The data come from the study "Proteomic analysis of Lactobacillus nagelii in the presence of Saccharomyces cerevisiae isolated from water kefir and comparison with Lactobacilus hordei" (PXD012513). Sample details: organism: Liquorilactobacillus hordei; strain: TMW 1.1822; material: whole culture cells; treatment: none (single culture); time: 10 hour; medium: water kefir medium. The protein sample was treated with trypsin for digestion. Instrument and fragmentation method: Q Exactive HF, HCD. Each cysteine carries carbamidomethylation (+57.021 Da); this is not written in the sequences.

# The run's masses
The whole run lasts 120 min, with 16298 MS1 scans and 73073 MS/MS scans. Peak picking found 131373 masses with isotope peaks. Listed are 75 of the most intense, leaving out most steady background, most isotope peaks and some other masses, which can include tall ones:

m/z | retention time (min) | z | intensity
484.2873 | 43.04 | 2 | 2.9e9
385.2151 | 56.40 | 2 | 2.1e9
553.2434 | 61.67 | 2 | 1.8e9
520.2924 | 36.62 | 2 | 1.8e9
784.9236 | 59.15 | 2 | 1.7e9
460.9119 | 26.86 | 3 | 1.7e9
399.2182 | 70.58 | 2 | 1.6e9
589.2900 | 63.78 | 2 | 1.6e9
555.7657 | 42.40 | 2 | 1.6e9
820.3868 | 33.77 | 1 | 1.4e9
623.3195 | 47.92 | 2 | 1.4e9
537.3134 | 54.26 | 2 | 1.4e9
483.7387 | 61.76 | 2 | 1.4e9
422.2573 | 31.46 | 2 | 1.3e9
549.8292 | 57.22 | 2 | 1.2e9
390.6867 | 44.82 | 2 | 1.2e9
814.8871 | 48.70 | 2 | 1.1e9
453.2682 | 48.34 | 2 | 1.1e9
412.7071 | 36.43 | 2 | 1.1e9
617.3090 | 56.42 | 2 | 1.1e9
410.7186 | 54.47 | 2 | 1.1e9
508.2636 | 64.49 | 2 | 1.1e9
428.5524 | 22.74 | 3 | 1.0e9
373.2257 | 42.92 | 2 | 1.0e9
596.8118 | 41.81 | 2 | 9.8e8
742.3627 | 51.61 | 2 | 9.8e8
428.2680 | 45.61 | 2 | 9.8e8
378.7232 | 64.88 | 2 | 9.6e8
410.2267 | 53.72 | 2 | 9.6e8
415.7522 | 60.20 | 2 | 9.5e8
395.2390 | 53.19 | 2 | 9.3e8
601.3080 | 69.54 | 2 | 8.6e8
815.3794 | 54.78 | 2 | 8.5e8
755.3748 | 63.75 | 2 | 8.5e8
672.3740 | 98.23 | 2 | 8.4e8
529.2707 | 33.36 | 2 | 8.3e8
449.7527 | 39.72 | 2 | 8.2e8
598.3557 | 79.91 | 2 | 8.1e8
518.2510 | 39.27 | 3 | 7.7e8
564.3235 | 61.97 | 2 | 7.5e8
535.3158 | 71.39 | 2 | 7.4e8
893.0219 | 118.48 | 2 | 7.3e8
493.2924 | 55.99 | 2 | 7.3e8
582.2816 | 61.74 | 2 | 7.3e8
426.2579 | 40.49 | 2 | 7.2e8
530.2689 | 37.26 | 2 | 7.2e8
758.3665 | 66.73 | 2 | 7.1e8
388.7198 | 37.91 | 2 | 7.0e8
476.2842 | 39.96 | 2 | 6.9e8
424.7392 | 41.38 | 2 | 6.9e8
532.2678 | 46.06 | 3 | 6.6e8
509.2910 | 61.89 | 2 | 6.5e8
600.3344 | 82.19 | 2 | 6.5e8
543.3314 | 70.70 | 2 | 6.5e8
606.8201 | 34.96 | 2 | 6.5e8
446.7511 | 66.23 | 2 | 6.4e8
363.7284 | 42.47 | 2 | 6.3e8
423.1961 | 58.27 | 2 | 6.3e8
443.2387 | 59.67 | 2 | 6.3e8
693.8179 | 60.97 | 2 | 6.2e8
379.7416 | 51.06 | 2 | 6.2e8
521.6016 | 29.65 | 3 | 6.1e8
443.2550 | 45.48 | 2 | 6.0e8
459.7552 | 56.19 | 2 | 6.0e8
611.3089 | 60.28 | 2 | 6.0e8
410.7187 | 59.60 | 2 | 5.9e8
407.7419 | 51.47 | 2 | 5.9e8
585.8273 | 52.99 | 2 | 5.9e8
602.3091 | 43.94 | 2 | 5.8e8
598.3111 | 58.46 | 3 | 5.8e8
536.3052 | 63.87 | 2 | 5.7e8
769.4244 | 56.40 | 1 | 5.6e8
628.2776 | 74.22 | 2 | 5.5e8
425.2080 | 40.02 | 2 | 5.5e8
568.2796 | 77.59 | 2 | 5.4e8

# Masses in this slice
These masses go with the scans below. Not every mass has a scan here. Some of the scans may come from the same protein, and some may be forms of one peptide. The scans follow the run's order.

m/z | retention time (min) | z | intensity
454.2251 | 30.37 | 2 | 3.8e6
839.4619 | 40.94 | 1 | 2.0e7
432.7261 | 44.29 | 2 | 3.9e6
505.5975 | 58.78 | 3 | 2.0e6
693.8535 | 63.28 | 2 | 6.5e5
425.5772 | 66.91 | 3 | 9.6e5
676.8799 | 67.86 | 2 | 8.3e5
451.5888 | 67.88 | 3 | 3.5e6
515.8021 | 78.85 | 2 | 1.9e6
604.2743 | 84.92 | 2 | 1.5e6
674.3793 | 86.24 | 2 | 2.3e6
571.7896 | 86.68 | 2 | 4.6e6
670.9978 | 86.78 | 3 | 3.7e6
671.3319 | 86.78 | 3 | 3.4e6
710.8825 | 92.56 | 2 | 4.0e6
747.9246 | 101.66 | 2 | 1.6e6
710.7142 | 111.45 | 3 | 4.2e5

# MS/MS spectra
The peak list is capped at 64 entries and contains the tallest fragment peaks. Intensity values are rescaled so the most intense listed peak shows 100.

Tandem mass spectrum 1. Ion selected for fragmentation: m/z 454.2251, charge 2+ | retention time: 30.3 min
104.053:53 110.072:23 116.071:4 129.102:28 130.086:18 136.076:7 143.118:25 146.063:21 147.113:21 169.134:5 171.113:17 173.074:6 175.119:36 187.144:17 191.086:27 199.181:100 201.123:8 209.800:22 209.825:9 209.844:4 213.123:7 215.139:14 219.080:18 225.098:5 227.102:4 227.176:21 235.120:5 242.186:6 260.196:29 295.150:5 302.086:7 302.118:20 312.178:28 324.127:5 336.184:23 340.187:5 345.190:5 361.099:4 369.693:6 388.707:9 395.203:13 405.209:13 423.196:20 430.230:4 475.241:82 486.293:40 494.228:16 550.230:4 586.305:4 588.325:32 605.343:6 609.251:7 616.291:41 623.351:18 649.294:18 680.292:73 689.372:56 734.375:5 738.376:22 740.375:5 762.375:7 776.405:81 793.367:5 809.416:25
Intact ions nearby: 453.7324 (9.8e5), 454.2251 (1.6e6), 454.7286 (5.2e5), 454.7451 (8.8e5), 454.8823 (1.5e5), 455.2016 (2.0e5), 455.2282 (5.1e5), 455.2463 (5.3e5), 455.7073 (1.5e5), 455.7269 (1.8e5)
Labelled peaks:
104.053,immonium M
110.072,immonium H
136.076,immonium Y
175.119,y1
191.086,a2
219.080,b2
295.150,y2-NH3
302.118,b3-H2O
312.178,y2
336.184,y5-H2O(2+)
345.190,y5(2+)
388.707,y6(2+)
475.241,y3
588.325,y4
689.372,y5
776.405,y6
Best hit: MSTIYHR - almost certain

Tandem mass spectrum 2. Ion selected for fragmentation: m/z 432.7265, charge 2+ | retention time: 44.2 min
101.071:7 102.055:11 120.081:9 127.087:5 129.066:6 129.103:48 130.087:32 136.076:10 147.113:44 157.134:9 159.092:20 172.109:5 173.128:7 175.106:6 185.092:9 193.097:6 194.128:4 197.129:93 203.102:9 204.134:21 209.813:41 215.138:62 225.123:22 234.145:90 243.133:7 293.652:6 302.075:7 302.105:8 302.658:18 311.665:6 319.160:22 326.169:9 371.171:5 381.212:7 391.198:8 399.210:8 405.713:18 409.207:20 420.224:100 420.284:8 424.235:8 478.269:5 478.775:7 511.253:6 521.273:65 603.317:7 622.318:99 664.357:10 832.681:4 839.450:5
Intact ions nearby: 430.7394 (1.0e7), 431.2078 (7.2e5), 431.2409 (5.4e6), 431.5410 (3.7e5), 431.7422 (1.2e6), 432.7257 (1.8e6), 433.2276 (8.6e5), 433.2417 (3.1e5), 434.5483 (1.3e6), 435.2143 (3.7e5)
Labelled peaks:
102.055,a1
129.103,y1-H2O
130.087,y1-NH3
147.113,y1
159.092,immonium W
175.106,internal TT-CO
185.092,internal TT-H2O
203.102,internal TT
215.138,a2
225.123,b2-H2O
234.145,y2
243.133,b2
302.658,y5-H2O(2+)
311.665,y5(2+)
326.169,b3-H2O
420.224,y3
521.273,y4
622.318,y5
Best hit: ELTTWSK - almost certain

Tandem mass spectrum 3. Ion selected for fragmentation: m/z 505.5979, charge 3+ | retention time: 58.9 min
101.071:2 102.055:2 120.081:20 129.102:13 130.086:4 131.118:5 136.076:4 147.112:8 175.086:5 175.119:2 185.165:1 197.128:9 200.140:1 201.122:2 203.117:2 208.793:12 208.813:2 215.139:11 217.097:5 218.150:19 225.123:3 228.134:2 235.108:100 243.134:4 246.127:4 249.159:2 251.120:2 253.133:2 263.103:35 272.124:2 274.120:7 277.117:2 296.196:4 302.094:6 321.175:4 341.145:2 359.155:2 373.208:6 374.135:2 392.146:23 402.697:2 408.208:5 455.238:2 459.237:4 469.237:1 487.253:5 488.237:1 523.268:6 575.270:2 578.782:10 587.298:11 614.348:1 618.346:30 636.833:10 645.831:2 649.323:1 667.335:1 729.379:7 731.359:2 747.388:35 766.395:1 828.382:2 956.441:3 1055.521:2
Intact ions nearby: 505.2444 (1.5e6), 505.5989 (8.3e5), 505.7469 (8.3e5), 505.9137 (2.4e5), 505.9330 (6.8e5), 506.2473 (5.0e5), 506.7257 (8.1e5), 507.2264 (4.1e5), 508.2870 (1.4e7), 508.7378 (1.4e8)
Labelled peaks:
101.071,immonium Q
102.055,a1
129.102,y1-H2O
130.086,y1-NH3
147.112,y1
200.140,y2-H2O
201.122,y2-NH3
215.139,a2
218.150,y2
225.123,b2-H2O
243.134,b2
402.697,y7(2+)
459.237,y8(2+)
523.268,y9(2+)
578.782,y10-NH3(2+)
587.298,y10(2+)
636.833,y11(2+)
649.323,b11(2+)
Best hit: ELVQQLRDEADAK - almost certain

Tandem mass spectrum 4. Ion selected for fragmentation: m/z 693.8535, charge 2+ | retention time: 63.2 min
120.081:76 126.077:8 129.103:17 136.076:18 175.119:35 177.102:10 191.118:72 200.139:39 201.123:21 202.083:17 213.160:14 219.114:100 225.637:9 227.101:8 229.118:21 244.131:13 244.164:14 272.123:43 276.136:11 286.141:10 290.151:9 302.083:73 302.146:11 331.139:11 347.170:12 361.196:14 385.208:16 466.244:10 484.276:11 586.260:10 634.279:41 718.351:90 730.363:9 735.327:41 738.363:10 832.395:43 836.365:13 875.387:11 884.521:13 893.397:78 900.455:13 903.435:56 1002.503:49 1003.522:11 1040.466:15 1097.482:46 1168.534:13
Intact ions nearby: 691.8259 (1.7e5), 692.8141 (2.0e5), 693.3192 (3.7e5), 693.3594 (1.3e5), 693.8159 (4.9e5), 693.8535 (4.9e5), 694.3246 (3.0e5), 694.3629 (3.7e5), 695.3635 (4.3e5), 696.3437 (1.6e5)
Labelled peaks:
136.076,immonium Y
175.119,y1
244.131,a3
272.123,b3
385.208,b4
484.276,b5
718.351,y6
832.395,y7
903.435,y8
1002.503,y9
Best hit: N(deam)GVIVANPPYGER - almost certain

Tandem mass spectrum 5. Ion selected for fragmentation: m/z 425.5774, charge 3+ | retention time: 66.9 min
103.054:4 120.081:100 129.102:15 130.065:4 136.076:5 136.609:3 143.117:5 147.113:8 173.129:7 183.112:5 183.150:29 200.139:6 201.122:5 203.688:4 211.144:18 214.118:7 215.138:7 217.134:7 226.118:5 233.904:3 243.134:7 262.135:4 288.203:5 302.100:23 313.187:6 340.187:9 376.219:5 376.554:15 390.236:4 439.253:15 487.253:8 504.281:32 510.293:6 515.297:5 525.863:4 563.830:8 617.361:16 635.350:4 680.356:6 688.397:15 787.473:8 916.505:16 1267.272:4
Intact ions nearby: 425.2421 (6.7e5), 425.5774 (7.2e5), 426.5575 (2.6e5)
Labelled peaks:
120.081,immonium F
129.102,y1-H2O
147.113,y1
183.150,internal PL-CO
211.144,internal PL
215.138,internal LE-CO
217.134,a2
243.134,internal LE
262.135,y2
340.187,internal PLE
376.219,y10(3+)
376.554,y10(3+) M+1
390.236,y3
439.253,internal PLEV
487.253,b4
504.281,y4
510.293,internal PLEVA
515.297,y9(2+)
563.830,y10(2+)
617.361,y5
688.397,y6
787.473,y7
916.505,y8
Best hit: FPLEVAINKDK isolated at M+1 - almost certain

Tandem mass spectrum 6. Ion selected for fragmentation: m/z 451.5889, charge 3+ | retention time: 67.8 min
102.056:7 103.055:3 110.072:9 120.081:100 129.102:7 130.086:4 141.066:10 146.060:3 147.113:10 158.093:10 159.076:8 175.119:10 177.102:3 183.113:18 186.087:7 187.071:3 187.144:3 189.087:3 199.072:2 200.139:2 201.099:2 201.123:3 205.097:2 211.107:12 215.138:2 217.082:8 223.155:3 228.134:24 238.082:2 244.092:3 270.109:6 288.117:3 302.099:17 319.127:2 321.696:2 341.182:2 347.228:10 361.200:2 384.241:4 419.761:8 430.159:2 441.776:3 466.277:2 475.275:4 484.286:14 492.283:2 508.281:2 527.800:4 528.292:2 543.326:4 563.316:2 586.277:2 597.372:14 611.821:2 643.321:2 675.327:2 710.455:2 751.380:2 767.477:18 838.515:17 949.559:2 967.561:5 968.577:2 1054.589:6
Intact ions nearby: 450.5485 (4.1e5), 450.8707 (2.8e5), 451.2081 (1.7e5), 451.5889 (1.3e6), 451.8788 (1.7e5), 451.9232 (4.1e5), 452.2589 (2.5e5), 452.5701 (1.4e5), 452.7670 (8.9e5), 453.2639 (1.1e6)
Labelled peaks:
102.056,immonium E
110.072,immonium H
129.102,y1-H2O
130.086,y1-NH3
147.113,y1
200.139,a2
211.107,b2-NH3
228.134,b2
270.109,internal ASE-H2O
288.117,internal ASE
347.228,y3
384.241,y7(2+)
419.761,y8(2+)
466.277,y4-H2O
475.275,y9-H2O(2+)
484.286,y4
527.800,y10(2+)
563.316,y11(2+)
586.277,b6
597.372,y5
611.821,y12-NH3(2+)
710.455,y6
767.477,y7
838.515,y8
967.561,y9
1054.589,y10
Best hit: LNASEAGLLHSIK - almost certain

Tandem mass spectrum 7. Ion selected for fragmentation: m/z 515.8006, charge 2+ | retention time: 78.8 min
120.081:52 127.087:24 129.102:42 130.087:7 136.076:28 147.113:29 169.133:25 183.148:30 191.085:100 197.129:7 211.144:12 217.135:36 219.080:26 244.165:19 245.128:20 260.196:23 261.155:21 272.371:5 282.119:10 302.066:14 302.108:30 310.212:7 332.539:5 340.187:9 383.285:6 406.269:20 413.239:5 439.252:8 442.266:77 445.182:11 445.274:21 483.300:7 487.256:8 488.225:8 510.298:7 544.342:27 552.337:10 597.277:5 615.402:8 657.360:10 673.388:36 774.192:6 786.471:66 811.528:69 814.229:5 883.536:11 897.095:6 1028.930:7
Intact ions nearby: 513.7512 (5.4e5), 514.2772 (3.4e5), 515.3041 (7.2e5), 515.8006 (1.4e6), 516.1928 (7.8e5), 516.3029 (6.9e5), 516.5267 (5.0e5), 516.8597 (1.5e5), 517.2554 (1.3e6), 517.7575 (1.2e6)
Labelled peaks:
120.081,immonium F
129.102,y1-H2O
130.087,y1-NH3
147.113,y1
183.148,internal PL-CO
211.144,internal PL
217.135,a2
245.128,b2
261.155,y2
340.187,internal PLE
413.239,internal LEVA
439.252,internal PLEV
442.266,y8(2+)
445.274,y4
487.256,b4
544.342,y5
657.360,b6
673.388,y6
786.471,y7
Best hit: FPLEVAINK - almost certain

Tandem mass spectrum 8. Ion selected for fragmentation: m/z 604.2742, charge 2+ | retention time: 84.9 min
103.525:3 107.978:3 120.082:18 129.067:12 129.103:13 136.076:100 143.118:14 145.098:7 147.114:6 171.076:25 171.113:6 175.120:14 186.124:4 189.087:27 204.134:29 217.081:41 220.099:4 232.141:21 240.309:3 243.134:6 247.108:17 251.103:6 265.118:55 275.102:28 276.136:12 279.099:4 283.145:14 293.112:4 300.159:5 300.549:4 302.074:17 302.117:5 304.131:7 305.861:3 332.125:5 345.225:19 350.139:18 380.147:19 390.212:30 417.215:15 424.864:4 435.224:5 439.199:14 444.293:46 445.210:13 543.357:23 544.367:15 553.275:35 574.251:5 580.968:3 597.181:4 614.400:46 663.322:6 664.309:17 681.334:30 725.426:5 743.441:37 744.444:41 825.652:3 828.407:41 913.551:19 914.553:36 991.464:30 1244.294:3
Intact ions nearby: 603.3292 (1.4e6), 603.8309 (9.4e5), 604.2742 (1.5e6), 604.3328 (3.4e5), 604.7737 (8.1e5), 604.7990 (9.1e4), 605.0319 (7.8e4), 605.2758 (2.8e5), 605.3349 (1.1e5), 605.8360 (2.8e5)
Labelled peaks:
120.082,immonium F
129.103,y1-H2O
136.076,immonium Y
147.114,y1
186.124,y2-H2O
189.087,a2
204.134,y2
217.081,b2
380.147,b3
390.212,y3
439.199,internal YFQ
553.275,y4
664.309,y5-NH3
681.334,y5
828.407,y6
991.464,y7
Best hit: TDYFQYWGK - almost certain
Probable co-eluting peptide: EYGLEAVVIGR/2 at m/z 603.33, with y1 175.120, y2 232.141, b2 293.112, y3 345.225, y4 444.293, y5 543.357, y6 614.400, y7 743.441

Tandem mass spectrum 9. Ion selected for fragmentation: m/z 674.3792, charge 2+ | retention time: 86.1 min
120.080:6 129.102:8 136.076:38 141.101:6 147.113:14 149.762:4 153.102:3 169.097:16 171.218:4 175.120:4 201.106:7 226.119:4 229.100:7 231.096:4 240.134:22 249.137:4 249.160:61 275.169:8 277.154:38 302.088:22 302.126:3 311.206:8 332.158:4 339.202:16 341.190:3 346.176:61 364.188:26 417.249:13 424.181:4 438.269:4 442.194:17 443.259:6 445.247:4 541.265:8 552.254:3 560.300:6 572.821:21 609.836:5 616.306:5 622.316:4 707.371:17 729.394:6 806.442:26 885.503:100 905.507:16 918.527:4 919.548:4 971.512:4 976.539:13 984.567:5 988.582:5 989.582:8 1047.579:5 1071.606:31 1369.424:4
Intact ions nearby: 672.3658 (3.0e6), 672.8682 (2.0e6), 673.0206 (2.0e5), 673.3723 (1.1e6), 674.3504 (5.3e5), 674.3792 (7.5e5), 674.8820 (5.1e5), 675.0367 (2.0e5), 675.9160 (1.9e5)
Labelled peaks:
129.102,y1-H2O
136.076,immonium Y
147.113,y1
249.160,a2
277.154,b2
346.176,b3-H2O
364.188,b3
443.259,y8(2+)
445.247,b4-H2O
560.300,b5
885.503,y8
984.567,y9
1071.606,y10
Best hit: LYSVPDVQSIVK - highly likely
Probable co-eluting peptide: SDPAAVVFDAVQK/2 at m/z 673.85, with y2 275.169, b5 442.194, b6 541.265, y6 707.371, y7 806.442, y8 905.507, y10 1047.579

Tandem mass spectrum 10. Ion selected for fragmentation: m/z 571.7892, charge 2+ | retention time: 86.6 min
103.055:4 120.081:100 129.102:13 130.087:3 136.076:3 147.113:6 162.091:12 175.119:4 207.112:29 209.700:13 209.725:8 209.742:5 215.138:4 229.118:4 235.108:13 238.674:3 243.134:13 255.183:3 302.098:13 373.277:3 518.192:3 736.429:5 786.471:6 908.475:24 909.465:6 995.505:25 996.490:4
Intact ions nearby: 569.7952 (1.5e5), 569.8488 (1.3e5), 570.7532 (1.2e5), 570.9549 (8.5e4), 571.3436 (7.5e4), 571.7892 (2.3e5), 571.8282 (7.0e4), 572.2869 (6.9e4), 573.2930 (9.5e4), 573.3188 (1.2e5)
Labelled peaks:
120.081,immonium F
129.102,y1-H2O
130.087,y1-NH3
147.113,y1
207.112,a2
229.118,internal DI
235.108,b2
736.429,y6
908.475,y8
995.505,y9
Best hit: FSGDFTDIIK - almost certain

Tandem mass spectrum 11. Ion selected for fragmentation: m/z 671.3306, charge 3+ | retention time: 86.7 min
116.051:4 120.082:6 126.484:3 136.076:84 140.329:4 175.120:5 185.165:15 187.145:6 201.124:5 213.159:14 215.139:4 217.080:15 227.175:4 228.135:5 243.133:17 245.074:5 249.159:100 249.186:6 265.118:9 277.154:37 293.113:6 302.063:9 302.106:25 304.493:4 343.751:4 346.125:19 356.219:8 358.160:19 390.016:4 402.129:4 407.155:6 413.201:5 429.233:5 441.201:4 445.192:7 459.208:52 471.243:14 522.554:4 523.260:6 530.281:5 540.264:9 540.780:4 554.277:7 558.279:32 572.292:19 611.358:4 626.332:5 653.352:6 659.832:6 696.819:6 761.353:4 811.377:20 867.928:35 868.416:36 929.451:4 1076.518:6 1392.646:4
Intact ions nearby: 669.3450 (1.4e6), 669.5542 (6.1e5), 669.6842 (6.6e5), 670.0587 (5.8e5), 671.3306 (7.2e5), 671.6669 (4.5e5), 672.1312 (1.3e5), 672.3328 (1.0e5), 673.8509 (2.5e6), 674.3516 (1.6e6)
Labelled peaks:
120.082,immonium F
136.076,immonium Y
175.120,y1
187.145,internal LT-CO
215.139,internal LT
227.175,internal IL
243.133,internal LE
249.159,a2
277.154,b2
358.160,internal DLE
445.192,internal SDLE
523.260,y4
659.832,y10(2+)
811.377,y13(2+)
867.928,y14(2+)
929.451,y7
1076.518,y8
Best hit: YILTSDLEFDKYYGQR isolated at M+1 - highly likely

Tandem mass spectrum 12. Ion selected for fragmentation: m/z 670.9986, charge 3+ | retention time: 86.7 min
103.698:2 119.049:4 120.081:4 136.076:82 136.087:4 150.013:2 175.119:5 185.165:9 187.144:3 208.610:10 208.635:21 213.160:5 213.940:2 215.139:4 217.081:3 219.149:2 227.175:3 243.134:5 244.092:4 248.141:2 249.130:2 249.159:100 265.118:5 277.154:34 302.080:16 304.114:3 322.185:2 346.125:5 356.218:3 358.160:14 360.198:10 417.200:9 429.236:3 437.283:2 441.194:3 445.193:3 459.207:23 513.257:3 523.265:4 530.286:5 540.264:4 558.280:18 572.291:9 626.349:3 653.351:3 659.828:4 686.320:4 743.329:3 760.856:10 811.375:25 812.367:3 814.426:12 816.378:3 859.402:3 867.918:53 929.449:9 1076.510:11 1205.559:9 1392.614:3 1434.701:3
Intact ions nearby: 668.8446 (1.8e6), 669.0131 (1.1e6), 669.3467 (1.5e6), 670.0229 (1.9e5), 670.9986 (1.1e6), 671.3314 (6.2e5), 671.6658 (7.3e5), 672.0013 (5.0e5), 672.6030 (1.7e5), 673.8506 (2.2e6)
Labelled peaks:
120.081,immonium F
136.076,immonium Y
175.119,y1
187.144,internal LT-CO
215.139,internal LT
227.175,internal IL
243.134,internal LE
249.159,a2
277.154,b2
304.114,internal TSD
358.160,internal DLE
360.198,y3
417.200,internal LTSD
445.193,internal SDLE
523.265,y4
659.828,y10(2+)
686.320,y5
760.856,y12(2+)
811.375,y13(2+)
814.426,y6
859.402,y14-NH3(2+)
867.918,y14(2+)
929.449,y7
1076.510,y8
1205.559,y9
Best hit: YILTSDLEFDKYYGQR - almost certain

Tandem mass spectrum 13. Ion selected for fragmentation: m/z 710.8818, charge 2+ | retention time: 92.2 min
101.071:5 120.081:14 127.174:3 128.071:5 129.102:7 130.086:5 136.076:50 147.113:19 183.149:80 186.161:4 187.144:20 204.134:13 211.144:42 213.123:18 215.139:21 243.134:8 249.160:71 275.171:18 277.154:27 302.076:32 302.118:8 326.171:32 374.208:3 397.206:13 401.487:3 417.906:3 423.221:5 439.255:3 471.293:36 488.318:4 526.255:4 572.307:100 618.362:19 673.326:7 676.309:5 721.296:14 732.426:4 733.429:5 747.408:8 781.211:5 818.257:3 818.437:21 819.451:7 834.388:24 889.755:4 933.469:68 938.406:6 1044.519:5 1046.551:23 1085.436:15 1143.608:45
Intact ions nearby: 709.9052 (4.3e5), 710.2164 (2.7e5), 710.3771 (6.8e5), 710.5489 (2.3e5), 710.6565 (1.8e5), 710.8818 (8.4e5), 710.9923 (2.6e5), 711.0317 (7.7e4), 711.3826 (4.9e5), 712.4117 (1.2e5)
Labelled peaks:
120.081,immonium F
129.102,y1-H2O
130.086,y1-NH3
136.076,immonium Y
147.113,y1
183.149,internal LP-CO
204.134,y2
211.144,internal LP
249.160,a2
275.171,y3
277.154,b2
326.171,internal PLD
374.208,b3
397.206,internal PLDA
439.255,internal LPLD
471.293,y5
526.255,internal PLDAE
572.307,y11(2+)
618.362,y6
747.408,y7
818.437,y8
933.469,y9
1046.551,y10
1143.608,y11
Best hit: YLPLDAEFPVAGK isolated at M+1 - almost certain

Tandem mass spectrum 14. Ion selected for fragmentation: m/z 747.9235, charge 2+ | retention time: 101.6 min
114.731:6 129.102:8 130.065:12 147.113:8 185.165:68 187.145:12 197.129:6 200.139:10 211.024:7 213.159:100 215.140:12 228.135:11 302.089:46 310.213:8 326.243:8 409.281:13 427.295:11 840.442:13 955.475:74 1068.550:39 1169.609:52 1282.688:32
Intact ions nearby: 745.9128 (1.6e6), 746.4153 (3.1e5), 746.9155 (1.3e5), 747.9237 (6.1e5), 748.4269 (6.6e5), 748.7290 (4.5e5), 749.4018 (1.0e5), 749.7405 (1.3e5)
Labelled peaks:
129.102,y1-H2O
147.113,y1
185.165,a2
187.145,internal LT-CO
197.129,internal LT-H2O
213.159,b2
215.140,internal LT
326.243,b3
409.281,b4-H2O
427.295,b4
840.442,y8
955.475,y9
1068.550,y10
1169.609,y11
1282.688,y12
Best hit: VLLTLDTTGSSLFK - highly likely

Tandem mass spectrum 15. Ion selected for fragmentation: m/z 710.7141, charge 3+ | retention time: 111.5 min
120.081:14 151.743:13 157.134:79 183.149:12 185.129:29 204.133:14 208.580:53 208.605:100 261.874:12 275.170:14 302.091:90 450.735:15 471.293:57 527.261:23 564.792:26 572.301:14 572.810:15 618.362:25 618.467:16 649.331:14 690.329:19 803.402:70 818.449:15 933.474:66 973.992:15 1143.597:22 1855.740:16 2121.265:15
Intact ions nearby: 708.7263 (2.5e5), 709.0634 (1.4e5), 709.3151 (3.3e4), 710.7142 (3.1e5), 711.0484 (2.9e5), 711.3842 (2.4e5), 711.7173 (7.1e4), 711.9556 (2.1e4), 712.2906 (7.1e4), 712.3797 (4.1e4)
Labelled peaks:
120.081,immonium F
157.134,a2
185.129,b2
204.133,y2
275.170,y3
471.293,y5
527.261,internal PWDK
572.301,y11(2+)
618.362,y6
690.329,internal PWDKY
818.449,y8
933.474,y9
1143.597,y11
Best hit: ALPWDKYLPLDAEFPVAGK - highly likely

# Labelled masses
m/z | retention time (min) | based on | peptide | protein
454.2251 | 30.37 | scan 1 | MSTIYHR | RNA methyltransferase (A0A3S6QPT3)
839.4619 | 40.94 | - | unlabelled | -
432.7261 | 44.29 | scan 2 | ELTTWSK | RNA methyltransferase (A0A3S6QPT3)
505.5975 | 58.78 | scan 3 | ELVQQLRDEADAK | RNA methyltransferase (A0A3S6QPT3)
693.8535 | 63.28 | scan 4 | N(deam)GVIVANPPYGER | RNA methyltransferase (A0A3S6QPT3)
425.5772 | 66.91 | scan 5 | FPLEVAINKDK isolated at M+1 | RNA methyltransferase (A0A3S6QPT3)
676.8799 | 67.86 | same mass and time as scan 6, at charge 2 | LNASEAGLLHSIK | RNA methyltransferase (A0A3S6QPT3)
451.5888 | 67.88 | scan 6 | LNASEAGLLHSIK | RNA methyltransferase (A0A3S6QPT3)
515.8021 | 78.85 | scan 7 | FPLEVAINK | RNA methyltransferase (A0A3S6QPT3)
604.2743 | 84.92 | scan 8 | TDYFQYWGK | RNA methyltransferase (A0A3S6QPT3)
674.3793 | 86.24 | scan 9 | LYSVPDVQSIVK | RNA methyltransferase (A0A3S6QPT3)
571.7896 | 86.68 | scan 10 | FSGDFTDIIK | RNA methyltransferase (A0A3S6QPT3)
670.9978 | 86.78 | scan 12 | YILTSDLEFDKYYGQR | RNA methyltransferase (A0A3S6QPT3)
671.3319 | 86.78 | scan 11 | YILTSDLEFDKYYGQR isolated at M+1 | RNA methyltransferase (A0A3S6QPT3)
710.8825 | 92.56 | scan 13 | YLPLDAEFPVAGK isolated at M+1 | RNA methyltransferase (A0A3S6QPT3)
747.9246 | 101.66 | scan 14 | VLLTLDTTGSSLFK | RNA methyltransferase (A0A3S6QPT3)
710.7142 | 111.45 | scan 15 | ALPWDKYLPLDAEFPVAGK | RNA methyltransferase (A0A3S6QPT3)

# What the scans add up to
- Scans 1, 2, 3, 4, 5, 6, 7, 8, 9, 10, 11, 12, 13, 14 and 15: 14 peptides of RNA methyltransferase (BSQ49_07175, A0A3S6QPT3, Liquorilactobacillus hordei). These scans cover residues 38-47, 79-97, 103-114, 121-127, 138-162, 234-246, 270-282, 297-309, 329-351 and 365-373 of its 378 residues.